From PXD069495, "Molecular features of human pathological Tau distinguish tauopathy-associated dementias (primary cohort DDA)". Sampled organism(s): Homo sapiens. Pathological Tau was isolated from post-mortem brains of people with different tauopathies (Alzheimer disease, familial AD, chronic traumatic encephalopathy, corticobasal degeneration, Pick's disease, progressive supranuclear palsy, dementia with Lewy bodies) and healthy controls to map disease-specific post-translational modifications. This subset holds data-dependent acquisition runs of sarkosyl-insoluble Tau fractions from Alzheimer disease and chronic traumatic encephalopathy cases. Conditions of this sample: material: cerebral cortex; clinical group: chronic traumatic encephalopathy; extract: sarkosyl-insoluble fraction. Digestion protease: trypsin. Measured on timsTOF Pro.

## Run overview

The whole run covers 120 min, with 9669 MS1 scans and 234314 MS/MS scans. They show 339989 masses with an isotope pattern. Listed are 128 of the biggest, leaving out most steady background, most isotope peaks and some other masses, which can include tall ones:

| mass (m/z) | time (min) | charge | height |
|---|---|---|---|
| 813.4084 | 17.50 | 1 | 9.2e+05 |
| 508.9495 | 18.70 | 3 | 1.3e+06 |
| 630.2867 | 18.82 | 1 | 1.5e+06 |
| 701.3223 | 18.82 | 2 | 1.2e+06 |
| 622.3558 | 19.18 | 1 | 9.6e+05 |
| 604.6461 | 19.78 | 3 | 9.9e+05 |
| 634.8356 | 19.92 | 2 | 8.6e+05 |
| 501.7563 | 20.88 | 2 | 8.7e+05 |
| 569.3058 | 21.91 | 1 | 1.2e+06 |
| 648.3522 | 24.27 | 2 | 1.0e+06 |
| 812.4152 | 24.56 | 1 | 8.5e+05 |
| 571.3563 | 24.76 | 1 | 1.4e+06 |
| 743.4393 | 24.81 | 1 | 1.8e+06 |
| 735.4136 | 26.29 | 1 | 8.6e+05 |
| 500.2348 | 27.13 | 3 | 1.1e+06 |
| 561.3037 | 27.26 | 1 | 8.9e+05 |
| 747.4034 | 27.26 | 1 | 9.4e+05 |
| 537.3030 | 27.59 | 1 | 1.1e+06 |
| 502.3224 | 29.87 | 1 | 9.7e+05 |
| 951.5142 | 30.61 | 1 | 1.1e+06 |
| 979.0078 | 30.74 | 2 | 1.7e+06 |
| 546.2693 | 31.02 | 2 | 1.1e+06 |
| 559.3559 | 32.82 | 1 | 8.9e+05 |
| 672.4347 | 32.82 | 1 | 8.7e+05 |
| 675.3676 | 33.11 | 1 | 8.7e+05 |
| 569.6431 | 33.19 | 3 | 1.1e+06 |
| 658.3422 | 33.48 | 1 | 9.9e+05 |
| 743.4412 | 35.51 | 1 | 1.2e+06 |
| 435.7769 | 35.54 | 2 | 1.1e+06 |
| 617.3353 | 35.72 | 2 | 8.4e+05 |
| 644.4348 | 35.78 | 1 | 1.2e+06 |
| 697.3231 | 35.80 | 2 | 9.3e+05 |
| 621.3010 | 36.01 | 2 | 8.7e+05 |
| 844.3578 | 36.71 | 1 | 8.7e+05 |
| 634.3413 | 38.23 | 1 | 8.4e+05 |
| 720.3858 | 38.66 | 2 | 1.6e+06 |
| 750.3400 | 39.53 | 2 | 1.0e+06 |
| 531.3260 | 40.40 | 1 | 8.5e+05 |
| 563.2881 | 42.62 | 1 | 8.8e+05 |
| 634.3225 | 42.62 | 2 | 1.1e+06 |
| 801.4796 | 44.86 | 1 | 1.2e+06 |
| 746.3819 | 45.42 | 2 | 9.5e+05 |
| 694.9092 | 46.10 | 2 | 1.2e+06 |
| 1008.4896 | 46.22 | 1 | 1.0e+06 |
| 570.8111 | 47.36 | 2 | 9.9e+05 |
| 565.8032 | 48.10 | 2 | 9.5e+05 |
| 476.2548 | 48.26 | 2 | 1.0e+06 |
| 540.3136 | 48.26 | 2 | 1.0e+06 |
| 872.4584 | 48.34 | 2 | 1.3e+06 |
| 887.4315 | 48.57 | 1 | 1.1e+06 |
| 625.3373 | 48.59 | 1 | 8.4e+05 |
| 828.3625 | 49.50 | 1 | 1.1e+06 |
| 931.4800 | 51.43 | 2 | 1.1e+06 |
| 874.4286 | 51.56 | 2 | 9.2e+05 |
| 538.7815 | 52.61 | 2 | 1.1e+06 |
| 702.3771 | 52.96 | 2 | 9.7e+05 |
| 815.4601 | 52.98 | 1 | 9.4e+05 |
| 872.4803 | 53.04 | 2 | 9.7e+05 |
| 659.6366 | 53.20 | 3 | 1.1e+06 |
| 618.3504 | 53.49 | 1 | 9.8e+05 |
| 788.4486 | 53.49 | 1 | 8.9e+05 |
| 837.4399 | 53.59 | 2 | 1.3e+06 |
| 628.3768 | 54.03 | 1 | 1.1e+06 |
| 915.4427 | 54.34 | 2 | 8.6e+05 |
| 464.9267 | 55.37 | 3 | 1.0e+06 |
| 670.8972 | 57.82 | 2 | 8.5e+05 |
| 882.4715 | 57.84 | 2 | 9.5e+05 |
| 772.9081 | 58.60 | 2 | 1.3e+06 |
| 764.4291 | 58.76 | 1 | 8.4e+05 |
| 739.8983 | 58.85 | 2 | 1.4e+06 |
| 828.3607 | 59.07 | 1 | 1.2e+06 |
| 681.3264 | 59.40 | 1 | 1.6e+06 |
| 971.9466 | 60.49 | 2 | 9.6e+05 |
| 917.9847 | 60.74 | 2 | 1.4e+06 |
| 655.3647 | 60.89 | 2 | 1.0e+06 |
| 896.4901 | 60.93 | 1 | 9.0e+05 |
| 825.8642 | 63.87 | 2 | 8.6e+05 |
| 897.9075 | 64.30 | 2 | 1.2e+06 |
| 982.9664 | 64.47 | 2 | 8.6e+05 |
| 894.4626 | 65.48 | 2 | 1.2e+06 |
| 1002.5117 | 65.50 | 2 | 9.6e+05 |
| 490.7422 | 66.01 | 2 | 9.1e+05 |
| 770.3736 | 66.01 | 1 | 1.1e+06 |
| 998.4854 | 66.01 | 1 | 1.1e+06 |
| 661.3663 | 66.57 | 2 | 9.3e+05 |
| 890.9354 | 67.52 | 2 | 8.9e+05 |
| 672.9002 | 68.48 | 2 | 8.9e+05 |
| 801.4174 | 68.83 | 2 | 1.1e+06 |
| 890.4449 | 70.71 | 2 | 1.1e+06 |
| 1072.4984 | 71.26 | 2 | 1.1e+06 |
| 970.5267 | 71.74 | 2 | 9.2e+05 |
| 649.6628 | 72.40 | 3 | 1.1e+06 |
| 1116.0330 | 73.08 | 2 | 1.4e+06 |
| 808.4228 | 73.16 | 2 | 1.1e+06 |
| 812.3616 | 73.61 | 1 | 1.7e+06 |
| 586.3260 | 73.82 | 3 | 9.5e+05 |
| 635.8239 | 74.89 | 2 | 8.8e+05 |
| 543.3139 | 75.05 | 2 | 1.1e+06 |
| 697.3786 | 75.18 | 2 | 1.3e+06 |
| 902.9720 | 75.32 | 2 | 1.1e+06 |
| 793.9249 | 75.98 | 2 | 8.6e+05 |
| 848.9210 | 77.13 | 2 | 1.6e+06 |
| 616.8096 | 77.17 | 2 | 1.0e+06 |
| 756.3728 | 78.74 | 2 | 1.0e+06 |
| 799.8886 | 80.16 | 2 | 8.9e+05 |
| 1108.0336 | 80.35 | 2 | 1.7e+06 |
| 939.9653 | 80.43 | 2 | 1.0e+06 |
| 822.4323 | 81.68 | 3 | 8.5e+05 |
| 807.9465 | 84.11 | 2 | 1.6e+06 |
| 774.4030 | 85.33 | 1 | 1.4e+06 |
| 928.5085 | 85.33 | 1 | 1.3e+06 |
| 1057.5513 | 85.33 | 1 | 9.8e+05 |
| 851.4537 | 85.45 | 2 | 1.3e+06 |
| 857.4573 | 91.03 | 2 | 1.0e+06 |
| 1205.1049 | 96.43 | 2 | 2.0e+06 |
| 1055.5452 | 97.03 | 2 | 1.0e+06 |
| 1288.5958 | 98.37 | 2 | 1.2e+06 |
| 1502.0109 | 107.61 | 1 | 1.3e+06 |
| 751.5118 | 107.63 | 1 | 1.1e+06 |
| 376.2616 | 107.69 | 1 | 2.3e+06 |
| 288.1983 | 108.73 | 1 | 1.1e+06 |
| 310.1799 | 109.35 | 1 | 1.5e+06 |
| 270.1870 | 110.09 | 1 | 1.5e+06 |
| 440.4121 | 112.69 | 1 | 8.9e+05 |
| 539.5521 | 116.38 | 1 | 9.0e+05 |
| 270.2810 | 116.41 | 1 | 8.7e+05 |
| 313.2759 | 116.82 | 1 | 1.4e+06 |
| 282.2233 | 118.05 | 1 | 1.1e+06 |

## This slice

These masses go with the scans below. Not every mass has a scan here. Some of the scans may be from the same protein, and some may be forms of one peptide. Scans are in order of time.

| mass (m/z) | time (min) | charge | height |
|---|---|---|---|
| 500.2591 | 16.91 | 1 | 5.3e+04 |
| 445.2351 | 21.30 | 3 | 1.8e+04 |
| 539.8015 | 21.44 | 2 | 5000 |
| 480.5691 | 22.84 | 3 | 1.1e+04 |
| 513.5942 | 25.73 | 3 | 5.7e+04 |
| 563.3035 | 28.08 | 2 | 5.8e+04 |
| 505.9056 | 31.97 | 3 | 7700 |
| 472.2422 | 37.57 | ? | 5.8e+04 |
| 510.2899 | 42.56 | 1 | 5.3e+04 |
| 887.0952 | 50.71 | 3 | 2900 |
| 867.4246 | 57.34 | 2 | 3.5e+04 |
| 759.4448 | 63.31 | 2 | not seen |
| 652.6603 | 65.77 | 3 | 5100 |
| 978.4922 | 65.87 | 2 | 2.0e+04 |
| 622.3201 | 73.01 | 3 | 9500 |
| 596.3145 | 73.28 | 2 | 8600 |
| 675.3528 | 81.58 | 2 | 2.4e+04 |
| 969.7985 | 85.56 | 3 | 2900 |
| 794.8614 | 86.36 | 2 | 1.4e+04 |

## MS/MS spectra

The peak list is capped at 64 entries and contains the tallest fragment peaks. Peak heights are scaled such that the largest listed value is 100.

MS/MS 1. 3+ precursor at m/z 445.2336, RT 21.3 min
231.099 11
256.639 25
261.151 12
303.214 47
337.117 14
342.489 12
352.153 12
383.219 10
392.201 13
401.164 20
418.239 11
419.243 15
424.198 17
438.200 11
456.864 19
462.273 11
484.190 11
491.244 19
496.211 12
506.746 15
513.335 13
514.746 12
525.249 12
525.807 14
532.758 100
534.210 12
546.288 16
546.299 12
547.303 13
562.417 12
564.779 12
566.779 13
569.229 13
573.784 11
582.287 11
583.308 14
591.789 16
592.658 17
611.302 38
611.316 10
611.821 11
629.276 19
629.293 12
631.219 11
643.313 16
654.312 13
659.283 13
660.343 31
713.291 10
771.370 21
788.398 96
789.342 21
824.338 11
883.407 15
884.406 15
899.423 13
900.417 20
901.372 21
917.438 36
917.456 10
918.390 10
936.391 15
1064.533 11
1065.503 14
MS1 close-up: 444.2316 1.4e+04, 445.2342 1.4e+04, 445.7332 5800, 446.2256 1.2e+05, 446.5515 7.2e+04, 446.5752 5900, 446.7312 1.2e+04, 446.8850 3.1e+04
Fragment annotation: y2 = 303.214, y3 = 418.239, y4 = 546.299, y5 = 660.343, y7 = 917.438, y8 = 1064.533, y8++ = 532.758, y9++ = 582.287, b5 = 546.288, b7 = 788.398, y5-NH3 = 643.313, y7-NH3 = 900.417, y9-NH3++ = 573.784, b7-NH3 = 771.370, b8-NH3 = 899.423
Suggested sequence: LGVFEQNQDRK (prob. 0.99)
Protein: Diphosphoinositol polyphosphate phosphohydrolase 3-beta (NUDT11, Q96G61)

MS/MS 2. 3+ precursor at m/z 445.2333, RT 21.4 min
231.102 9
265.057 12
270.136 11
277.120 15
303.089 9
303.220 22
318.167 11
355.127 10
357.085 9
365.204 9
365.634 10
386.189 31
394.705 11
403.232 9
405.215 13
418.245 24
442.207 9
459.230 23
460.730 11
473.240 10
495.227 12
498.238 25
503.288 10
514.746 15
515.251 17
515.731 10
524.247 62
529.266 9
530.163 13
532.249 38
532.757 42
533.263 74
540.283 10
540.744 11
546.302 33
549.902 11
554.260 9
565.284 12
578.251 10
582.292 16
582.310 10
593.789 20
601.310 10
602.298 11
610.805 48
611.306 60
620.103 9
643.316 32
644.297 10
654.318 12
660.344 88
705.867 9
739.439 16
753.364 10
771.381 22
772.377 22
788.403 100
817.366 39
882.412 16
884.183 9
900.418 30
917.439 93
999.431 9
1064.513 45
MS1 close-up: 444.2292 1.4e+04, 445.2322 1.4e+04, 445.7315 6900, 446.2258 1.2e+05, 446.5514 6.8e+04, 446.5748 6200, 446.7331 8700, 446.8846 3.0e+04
The same precursor as scan 1 and at about the same time. Recurring here: scan 1's b7, y2, y3, y5, y7, y8, y8++ and y9++.
Fragment annotation: y2 = 303.220, y3 = 418.245, y5 = 660.344, y6++ = 394.705, y7 = 917.439, y7++ = 459.230, y8 = 1064.513, y8++ = 532.757, y9++ = 582.292, y10++ = 610.805, b5 = 546.302, b7 = 788.403, y4-NH3 = 529.266, y5-NH3 = 643.316, y6-NH3++ = 386.189, y7-NH3 = 900.418, y8-NH3++ = 524.247, y10-NH3++ = 602.298, b7-NH3 = 771.381, int FE = 277.120, y10++ isotope = 611.306
Suggested sequence: LGVFEQNQDRK (prob. 0.99)
Protein: Diphosphoinositol polyphosphate phosphohydrolase 3-beta (NUDT11, Q96G61)

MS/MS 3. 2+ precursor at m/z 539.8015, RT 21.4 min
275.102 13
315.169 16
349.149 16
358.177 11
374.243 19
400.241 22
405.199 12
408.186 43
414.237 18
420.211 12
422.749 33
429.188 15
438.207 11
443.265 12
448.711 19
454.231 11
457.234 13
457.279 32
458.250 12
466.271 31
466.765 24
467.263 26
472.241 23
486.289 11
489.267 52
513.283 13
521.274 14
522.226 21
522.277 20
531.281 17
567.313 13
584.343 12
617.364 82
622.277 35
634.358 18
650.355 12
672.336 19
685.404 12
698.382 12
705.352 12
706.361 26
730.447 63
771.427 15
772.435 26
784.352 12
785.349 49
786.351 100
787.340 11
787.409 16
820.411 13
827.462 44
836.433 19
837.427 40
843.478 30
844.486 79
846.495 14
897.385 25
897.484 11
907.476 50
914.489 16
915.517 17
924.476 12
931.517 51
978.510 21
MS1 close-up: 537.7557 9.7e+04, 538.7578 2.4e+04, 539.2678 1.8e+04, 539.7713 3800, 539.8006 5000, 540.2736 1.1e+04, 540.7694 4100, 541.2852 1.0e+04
Fragment annotation: y3 = 374.243, y4 = 489.267, y5 = 617.364, y6 = 730.447, y7 = 844.486, y7++ = 422.749, y8 = 931.517, y8++ = 466.271, b3 = 349.149, b6 = 705.352, y4-NH3 = 472.241, y7-NH3 = 827.462, y7-NH3++ = 414.237, b8-H2O = 914.489, p-NH3++ = 531.281, int SNL = 315.169, int SNLK = 443.265
Suggested sequence: FSNLKDNLK (prob. 0.99)
Protein: Auxilin (DNAJC6, O75061)

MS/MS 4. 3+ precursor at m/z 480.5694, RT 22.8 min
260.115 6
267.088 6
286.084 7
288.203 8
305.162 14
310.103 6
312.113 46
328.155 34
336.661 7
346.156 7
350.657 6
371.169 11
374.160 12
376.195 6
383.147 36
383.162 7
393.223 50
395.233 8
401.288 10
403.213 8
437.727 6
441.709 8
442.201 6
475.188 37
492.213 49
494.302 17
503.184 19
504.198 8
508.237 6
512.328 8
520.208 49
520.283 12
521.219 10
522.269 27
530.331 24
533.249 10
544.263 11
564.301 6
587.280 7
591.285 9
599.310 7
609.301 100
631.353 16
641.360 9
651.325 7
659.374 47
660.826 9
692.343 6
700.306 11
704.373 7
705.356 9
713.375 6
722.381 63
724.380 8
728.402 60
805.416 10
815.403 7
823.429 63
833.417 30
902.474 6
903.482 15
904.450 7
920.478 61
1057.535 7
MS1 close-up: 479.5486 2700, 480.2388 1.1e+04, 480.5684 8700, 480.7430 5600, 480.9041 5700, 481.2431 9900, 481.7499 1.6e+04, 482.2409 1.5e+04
Fragment annotation: y3 = 393.223, y4 = 522.269, y5 = 609.301, y6 = 722.381, y7 = 823.429, y8 = 920.478, y9 = 1057.535, b2 = 312.113, b3 = 383.147, b4 = 520.208, y2-NH3 = 305.162, y3-NH3 = 376.195, y5-H2O = 591.285, y6-H2O = 704.373, y6-NH3 = 705.356, y7-H2O = 805.416, y7-H2O++ = 403.213, y8-H2O = 902.474, b6-H2O = 700.306, b6-H2O++ = 350.657, a4 = 492.213
Suggested sequence: C(pam)HAHPTLSEAFR (prob. 0.99)
Protein: Dihydrolipoyl dehydrogenase, mitochondrial (DLD, P09622)

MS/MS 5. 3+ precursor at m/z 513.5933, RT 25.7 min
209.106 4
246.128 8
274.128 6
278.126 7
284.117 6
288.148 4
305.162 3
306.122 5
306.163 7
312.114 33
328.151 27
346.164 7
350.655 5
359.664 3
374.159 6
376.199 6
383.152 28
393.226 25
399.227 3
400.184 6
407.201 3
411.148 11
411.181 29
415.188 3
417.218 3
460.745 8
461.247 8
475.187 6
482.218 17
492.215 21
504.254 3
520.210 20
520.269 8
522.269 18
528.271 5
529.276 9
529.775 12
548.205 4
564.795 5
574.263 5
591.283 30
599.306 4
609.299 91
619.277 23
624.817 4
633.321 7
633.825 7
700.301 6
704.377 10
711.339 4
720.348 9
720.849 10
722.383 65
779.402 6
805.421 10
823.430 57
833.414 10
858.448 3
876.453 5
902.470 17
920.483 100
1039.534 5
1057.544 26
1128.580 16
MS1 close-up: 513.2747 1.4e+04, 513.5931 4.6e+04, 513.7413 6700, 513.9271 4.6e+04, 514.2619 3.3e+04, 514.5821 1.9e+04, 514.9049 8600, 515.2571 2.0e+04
Compared with scan 4, this peptide measures about 99.07 Da heavier. Shared peaks include scan 4's y3, y4, y5, y6, y7, y8 and y9. Shifted by that mass: that scan's b2 to 411.181 (b3 here), b3 to 482.218 (b4 here), b4 to 619.277 (b5 here).
Fragment annotation: y3 = 393.226, y4 = 522.269, y5 = 609.299, y6 = 722.383, y7 = 823.430, y8 = 920.483, y8++ = 460.745, y9 = 1057.544, y9++ = 529.276, y10 = 1128.580, y10++ = 564.795, y11++ = 633.321, y12++ = 720.348, b3 = 411.181, b4 = 482.218, b5 = 619.277, y2-NH3 = 305.162, y3-NH3 = 376.199, y4-H2O = 504.254, y5-H2O = 591.283, y6-H2O = 704.377, y7-H2O = 805.421, y8-H2O = 902.470, y9-H2O = 1039.534, y9-H2O++ = 520.269, y12-H2O++ = 711.339, b7-H2O++ = 400.184, a2 = 246.128, int C(pam)H-CO = 284.117, int C(pam)H = 312.114, int HAH = 346.164, int C(pam)HA = 383.152, int PTLS = 399.227, int AHPT = 407.201, int C(pam)HAH = 520.210, int PTLSE = 528.271, int PTLSEA = 599.306, y8++ isotope = 461.247, y11++ isotope = 633.825, y12++ isotope = 720.849
Suggested sequence: VC(pam)HAHPTLSEAFR (prob. 0.99)
Protein: Dihydrolipoyl dehydrogenase, mitochondrial (DLD, P09622)

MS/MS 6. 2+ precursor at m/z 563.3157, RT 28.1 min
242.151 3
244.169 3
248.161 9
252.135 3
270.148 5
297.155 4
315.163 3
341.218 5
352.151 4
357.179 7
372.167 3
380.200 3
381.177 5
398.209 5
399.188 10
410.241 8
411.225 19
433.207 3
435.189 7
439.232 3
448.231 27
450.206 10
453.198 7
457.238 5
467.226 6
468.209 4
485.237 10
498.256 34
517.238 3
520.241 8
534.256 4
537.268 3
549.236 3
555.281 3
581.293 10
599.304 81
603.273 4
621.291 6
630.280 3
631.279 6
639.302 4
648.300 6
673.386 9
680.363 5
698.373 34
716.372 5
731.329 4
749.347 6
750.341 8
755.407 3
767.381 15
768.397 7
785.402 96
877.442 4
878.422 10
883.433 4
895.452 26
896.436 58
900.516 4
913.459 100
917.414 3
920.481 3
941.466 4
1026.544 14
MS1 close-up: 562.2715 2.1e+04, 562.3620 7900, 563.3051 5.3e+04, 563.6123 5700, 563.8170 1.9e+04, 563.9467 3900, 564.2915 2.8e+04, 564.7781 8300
Fragment annotation: y2 = 248.161, y3 = 411.225, y4 = 498.256, y5 = 599.304, y6 = 698.373, y7 = 785.402, y8 = 913.459, y8++ = 457.238, y9 = 1026.544, b3 = 341.218, y5-H2O = 581.293, y6-H2O = 680.363, y8-H2O = 895.452, y8-NH3 = 896.436, y8-H2O++ = 448.231, b4-H2O = 410.241, int IQ = 242.151, int TSY = 352.151, int TSYT = 453.198
Suggested sequence: VIQSVTSYTK (prob. 0.99)
Protein: Auxilin (DNAJC6, O75061)

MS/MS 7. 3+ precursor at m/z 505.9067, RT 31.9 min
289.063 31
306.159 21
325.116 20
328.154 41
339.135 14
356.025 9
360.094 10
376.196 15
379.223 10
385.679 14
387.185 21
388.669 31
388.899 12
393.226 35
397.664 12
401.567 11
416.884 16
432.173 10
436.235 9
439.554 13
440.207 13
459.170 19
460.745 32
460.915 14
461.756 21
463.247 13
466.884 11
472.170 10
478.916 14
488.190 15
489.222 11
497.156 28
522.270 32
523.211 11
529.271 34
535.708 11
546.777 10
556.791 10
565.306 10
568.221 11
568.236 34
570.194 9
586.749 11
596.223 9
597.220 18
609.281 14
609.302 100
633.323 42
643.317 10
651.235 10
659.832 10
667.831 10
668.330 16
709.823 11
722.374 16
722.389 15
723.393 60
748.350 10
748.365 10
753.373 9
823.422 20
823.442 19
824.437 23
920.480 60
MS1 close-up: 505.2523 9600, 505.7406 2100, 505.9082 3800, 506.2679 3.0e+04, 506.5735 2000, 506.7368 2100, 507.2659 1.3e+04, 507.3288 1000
Against scan 5, this peptide measures about 23.06 Da lighter. Shared peaks include that scan's y4, y5, y6, y7, y8, y8++, y9++ and y11++. Shifted by that mass: that scan's b4 to 459.170, b5 to 596.223.
Fragment annotation: y3 = 393.226, y4 = 522.270, y5 = 609.302, y6 = 722.389, y7 = 823.422, y8 = 920.480, y8++ = 460.745, y9++ = 529.271, y11++ = 633.323, b4 = 459.170, b5 = 596.223, b7++ = 397.664, y3-NH3 = 376.196, int C(triox)HA = 360.094, int C(triox)HAH = 497.156
Suggested sequence: VC(triox)HAHPTLSEAFR (prob. 0.90)
Protein: Dihydrolipoyl dehydrogenase, mitochondrial (DLD, P09622)

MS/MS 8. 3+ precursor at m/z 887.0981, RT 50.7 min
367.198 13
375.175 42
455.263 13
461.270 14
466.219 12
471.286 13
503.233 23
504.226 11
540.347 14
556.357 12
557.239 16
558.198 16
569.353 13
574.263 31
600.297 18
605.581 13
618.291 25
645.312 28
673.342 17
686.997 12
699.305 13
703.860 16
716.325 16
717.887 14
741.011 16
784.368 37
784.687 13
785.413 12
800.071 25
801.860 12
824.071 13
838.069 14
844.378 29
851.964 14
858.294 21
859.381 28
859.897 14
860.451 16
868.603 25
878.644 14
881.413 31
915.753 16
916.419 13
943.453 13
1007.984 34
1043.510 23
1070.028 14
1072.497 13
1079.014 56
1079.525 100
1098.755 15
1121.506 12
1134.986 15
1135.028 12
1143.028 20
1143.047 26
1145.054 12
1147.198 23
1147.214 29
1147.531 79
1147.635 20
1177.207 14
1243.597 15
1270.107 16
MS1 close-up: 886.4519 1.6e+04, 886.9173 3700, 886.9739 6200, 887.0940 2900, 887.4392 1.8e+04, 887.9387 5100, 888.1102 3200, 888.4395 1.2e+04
Fragment annotation: y4 = 461.270, y15++ = 801.860, y16++ = 859.381, y19++ = 1007.984, y20++ = 1043.510, y21++ = 1079.014, y22++ = 1143.047, b3 = 375.175, b4 = 503.233, b5 = 574.263, b6 = 645.312, b7 = 716.325, y21-H2O++ = 1070.028, b5-NH3 = 557.239, b7-NH3 = 699.305, b22-NH3++ = 1134.986, p-NH3+++ = 881.413
Suggested sequence: C(pam)SLQAAAILDANDAHQTETSSSQVK (prob. 0.90)
Protein: Signal recognition particle subunit SRP68 (SRP68, Q9UHB9)

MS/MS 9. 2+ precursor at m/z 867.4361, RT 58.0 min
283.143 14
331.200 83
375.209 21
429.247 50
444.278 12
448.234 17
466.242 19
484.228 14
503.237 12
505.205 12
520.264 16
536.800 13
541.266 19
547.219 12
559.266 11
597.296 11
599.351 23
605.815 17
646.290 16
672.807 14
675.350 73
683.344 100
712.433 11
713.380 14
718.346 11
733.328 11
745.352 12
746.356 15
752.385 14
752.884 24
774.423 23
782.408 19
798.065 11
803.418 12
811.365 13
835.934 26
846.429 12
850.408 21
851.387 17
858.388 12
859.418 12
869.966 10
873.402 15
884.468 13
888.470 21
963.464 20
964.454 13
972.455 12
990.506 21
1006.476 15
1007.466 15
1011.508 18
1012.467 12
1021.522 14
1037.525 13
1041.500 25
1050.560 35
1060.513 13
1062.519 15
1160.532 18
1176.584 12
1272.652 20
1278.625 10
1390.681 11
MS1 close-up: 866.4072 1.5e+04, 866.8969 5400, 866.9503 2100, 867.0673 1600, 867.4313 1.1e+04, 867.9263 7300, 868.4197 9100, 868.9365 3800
Fragment annotation: y3 = 331.200, y4 = 444.278, y6 = 675.350, y7 = 774.423, y8 = 888.470, y13 = 1390.681, y14++ = 752.385, b6 = 559.266, b7 = 733.328, b6-H2O = 541.266, b10-H2O = 1041.500, y14++ isotope = 752.884
Suggested sequence: ETLGGTC(pam)LNVGC(pam)IPSK (prob. 0.99)
Protein: Dihydrolipoyl dehydrogenase, mitochondrial (DLD, P09622)

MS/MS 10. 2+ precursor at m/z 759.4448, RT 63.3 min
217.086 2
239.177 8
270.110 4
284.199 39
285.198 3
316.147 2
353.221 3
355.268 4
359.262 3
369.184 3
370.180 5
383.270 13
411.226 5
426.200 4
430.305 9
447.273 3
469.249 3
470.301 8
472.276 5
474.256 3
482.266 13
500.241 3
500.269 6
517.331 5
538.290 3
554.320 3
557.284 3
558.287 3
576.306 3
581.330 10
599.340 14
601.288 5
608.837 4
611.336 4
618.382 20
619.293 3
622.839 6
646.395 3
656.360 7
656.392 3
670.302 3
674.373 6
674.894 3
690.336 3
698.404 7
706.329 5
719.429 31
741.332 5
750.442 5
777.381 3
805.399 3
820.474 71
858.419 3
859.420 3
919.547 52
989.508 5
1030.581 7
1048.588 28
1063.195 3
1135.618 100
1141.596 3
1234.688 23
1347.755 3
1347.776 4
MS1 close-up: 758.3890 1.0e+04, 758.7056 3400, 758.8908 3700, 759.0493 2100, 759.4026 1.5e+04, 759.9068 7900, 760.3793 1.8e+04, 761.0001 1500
Fragment annotation: y3 = 359.262, y4 = 430.305, y5 = 517.331, y6 = 618.382, y7 = 719.429, y8 = 820.474, y9 = 919.547, y10 = 1048.588, y11 = 1135.618, y12 = 1234.688, y13 = 1347.776, b3 = 284.199, b4 = 383.270, b5 = 470.301, b6 = 599.340, b7 = 698.404, y10-H2O = 1030.581, y12-H2O++ = 608.837, b6-H2O = 581.330, b12-H2O = 1141.596, a4 = 355.268, p-H2O++ = 750.442, int VSE = 316.147
Suggested sequence: AVLVSEVTTTSALVK (prob. 0.99)
Protein: Leucine-rich repeat and fibronectin type-III domain-containing protein 2 (LRFN2, Q9ULH4)

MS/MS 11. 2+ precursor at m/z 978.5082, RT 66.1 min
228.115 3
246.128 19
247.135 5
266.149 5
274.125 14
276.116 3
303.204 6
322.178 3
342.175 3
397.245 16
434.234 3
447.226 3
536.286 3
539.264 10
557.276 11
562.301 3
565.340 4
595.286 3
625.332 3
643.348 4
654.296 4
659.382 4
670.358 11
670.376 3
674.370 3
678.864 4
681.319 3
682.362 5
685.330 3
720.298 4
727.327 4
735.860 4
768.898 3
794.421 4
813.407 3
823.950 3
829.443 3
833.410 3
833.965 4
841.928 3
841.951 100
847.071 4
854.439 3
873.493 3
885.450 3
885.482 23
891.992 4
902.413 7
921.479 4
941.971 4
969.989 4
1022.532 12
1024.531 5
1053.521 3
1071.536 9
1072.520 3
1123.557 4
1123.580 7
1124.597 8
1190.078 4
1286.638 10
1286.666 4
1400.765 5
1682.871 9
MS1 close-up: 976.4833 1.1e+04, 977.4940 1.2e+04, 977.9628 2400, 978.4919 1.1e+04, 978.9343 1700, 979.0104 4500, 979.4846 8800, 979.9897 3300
Fragment annotation: y3 = 303.204, y6 = 659.382, y8 = 885.482, y9 = 1022.532, y10 = 1123.580, y10++ = 562.301, y11 = 1286.666, y15 = 1682.871, y15++ = 841.951, b2 = 274.125, b5 = 557.276, b6 = 670.358, b7 = 833.410, b9 = 1071.536, y8-H2O++ = 434.234, b5-H2O = 539.264, b9-H2O = 1053.521, a2 = 246.128, p-NH3++ = 969.989, int PSVI = 397.245
Suggested sequence: C(pam)VPSVIYTHPEVAWVGK (prob. 0.99)
Protein: Dihydrolipoyl dehydrogenase, mitochondrial (DLD, P09622)

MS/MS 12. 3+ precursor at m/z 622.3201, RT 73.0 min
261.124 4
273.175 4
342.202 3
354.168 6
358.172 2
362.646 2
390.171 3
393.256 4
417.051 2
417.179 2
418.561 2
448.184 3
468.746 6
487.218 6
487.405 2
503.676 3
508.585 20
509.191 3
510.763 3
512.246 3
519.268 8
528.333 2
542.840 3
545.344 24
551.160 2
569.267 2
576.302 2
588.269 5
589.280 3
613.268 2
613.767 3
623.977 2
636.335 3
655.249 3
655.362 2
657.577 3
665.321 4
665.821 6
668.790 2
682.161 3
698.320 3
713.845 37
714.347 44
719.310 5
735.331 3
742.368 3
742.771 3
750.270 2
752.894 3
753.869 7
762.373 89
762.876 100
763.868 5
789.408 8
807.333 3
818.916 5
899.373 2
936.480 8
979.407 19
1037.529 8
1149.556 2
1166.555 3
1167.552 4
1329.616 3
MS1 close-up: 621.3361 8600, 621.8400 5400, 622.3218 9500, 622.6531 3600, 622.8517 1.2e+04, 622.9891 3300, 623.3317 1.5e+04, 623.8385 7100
Fragment annotation: y4 = 545.344, y4++ = 273.175, y6 = 789.408, y7 = 936.480, y7++ = 468.746, y8 = 1037.529, y8++ = 519.268, y10++ = 665.321, y11++ = 713.845, y12++ = 762.373, y12+++ = 508.585, y13++ = 818.916, b3 = 342.202, y9-NH3 = 1149.556, int PY = 261.124, int PPYE = 487.218, int PPYET = 588.269, int PPYETF = 735.331, y10++ isotope = 665.821, y11++ isotope = 714.347, y12++ isotope = 762.876
Suggested sequence: LDLPPYETFEDLREK (prob. 0.99)
Protein: E3 ubiquitin-protein ligase NEDD4-like (NEDD4L, Q96PU5)

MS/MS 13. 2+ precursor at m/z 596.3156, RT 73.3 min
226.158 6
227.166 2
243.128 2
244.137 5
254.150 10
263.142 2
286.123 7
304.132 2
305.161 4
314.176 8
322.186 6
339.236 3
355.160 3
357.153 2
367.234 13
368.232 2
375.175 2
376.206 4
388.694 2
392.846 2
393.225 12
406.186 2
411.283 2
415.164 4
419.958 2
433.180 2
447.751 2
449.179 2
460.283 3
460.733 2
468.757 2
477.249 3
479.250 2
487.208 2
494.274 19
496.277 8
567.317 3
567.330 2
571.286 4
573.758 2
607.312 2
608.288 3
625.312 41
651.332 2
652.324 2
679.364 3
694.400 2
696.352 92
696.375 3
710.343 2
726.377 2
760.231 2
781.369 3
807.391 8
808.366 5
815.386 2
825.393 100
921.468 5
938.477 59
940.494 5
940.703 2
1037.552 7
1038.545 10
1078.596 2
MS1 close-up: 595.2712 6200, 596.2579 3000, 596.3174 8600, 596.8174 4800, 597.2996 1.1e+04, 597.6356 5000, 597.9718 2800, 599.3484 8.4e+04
Fragment annotation: y3 = 494.274, y5 = 696.352, y6 = 825.393, y7 = 938.477, y8 = 1037.552, b3 = 254.150, b4 = 367.234, b5 = 496.277, y3-NH3 = 477.249, y6-H2O = 807.391, y6-NH3 = 808.366, y7-H2O++ = 460.733, a3 = 226.158
Suggested sequence: AT(-h2o)VLEDSYRR (prob. 0.80)
Protein: Isoform 4 of E3 ubiquitin-protein ligase NEDD4 (NEDD4, P46934-4) (or a close relative), if the peptide is right

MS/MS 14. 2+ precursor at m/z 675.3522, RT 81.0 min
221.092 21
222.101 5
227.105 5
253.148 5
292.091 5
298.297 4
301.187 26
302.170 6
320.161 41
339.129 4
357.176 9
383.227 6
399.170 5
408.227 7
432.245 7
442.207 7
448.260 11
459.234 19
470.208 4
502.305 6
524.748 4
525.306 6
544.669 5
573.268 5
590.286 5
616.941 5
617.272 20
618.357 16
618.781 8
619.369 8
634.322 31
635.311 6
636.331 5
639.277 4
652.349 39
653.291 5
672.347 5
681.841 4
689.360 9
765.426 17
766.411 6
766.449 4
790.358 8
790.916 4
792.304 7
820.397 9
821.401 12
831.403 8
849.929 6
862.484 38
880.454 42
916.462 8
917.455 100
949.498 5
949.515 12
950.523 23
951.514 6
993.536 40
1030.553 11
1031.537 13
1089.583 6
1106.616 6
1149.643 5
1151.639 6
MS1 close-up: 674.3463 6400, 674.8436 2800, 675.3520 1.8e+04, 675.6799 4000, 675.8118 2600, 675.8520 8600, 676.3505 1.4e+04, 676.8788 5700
Fragment annotation: y6 = 618.357, y7 = 765.426, y8 = 880.454, y9 = 993.536, y10 = 1106.616, b3 = 357.176, y10-NH3 = 1089.583
Suggested sequence: NELLDFTASLAR (prob. 0.90)
Protein: Leucine-rich repeat and fibronectin type-III domain-containing protein 2 (LRFN2, Q9ULH4)
Probably co-isolated: SITVSPIPFFNK (2+), giving b3 = 302.170, y3 = 408.227, y5 = 652.349, y7 = 862.484, y8 = 949.515

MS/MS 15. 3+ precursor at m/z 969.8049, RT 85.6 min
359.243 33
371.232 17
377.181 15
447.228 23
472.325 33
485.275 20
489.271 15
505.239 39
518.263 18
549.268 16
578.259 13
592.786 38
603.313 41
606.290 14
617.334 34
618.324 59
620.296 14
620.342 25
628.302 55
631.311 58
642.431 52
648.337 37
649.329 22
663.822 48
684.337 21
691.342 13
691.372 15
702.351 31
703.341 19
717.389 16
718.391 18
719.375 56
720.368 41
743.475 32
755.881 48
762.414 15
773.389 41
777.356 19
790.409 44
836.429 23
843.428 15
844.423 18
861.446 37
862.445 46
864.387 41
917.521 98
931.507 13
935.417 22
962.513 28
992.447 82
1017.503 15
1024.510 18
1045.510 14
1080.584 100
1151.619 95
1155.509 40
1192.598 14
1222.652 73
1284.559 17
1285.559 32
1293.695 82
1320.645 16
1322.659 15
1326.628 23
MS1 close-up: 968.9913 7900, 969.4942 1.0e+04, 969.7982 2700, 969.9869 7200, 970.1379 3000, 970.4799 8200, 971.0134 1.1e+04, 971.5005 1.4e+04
Fragment annotation: y3 = 359.243, y5 = 603.313, y6 = 777.356, y7 = 864.387, y8 = 935.417, y9 = 992.447, y10 = 1155.509, y10++ = 578.259, y11 = 1284.559, b14 = 1326.628, y19-H2O++ = 1024.510
Suggested sequence: ILGPGAGEM(ox)VNEAALALEYGASC(pam)EDIAR (prob. 0.45) or ILGP(ox)GAGEMVNEAALALEYGASC(pam)EDIAR (prob. 0.45)
The fragments leave the site open.
Protein: Dihydrolipoyl dehydrogenase, mitochondrial (DLD, P09622)

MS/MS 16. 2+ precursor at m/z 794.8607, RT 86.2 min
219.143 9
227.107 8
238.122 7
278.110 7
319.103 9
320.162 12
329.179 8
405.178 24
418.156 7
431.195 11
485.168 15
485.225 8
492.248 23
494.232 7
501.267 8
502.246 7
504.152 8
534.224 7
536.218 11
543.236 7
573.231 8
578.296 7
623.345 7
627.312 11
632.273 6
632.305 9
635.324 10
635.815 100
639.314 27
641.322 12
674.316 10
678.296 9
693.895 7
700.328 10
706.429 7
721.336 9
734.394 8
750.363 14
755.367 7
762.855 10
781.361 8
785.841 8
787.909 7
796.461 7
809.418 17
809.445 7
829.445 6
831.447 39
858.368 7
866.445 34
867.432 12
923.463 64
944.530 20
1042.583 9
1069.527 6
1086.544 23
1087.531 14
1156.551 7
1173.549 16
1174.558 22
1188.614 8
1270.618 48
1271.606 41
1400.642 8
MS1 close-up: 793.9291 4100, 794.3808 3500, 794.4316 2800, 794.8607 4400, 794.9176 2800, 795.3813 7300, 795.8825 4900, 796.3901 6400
Fragment annotation: y4 = 492.248, y5 = 639.314, y7 = 809.418, y8 = 866.445, y9 = 923.463, y10 = 1086.544, y11 = 1173.549, y12 = 1270.618, y12++ = 635.815, y13++ = 700.328, y6-H2O = 734.394, y11-NH3 = 1156.551, b4-H2O = 485.168, p-CH4SO++ = 762.855, p-H2O++ = 785.841, int PSYG = 405.178, y11 isotope = 1174.558
Suggested sequence: (ac)-M(ox)EPSYGGGLFDMVK (prob. 0.99)
Protein: Auxilin (DNAJC6, O75061)

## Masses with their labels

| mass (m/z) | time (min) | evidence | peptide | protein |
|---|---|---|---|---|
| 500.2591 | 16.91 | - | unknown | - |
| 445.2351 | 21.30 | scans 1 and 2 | LGVFEQNQDRK | NUDT11 |
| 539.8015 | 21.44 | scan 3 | FSNLKDNLK | DNAJC6 |
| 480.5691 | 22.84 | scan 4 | C(pam)HAHPTLSEAFR | DLD |
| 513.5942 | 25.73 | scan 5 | VC(pam)HAHPTLSEAFR | DLD |
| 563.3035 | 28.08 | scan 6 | VIQSVTSYTK | DNAJC6 |
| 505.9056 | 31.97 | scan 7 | VC(triox)HAHPTLSEAFR | DLD |
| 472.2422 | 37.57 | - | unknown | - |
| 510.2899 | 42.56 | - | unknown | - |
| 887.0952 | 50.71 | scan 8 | C(pam)SLQAAAILDANDAHQTETSSSQVK | SRP68 |
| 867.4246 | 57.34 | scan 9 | ETLGGTC(pam)LNVGC(pam)IPSK | DLD |
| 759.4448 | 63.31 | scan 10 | AVLVSEVTTTSALVK | LRFN2 |
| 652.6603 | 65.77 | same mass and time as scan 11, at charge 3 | C(pam)VPSVIYTHPEVAWVGK | DLD |
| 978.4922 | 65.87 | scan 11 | C(pam)VPSVIYTHPEVAWVGK | DLD |
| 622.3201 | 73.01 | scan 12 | LDLPPYETFEDLREK | NEDD4L |
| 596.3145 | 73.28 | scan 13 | AT(-h2o)VLEDSYRR (uncertain) | NEDD4 (or a close relative), if the peptide is right |
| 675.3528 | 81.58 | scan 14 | NELLDFTASLAR | LRFN2 |
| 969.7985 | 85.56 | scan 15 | ILGPGAGEM(ox)VNEAALALEYGASC(pam)EDIAR (site uncertain) | DLD |
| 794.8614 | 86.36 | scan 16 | (ac)-M(ox)EPSYGGGLFDMVK | DNAJC6 |

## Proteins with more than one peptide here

- Scans 3, 6 and 16: 3 peptides of Auxilin (DNAJC6, O75061). These scans cover residues 14-27, 34-42 and 52-61 of its 913 residues.
- Scans 4, 5, 7, 9, 11 and 15: 5 peptides of Dihydrolipoyl dehydrogenase, mitochondrial (DLD, P09622). These scans cover residues 74-89, 388-404 and 455-495 of its 509 residues.
- Scans 10 and 14: 2 peptides of Leucine-rich repeat and fibronectin type-III domain-containing protein 2 (LRFN2, Q9ULH4). These scans cover residues 425-439 and 606-617 of its 789 residues.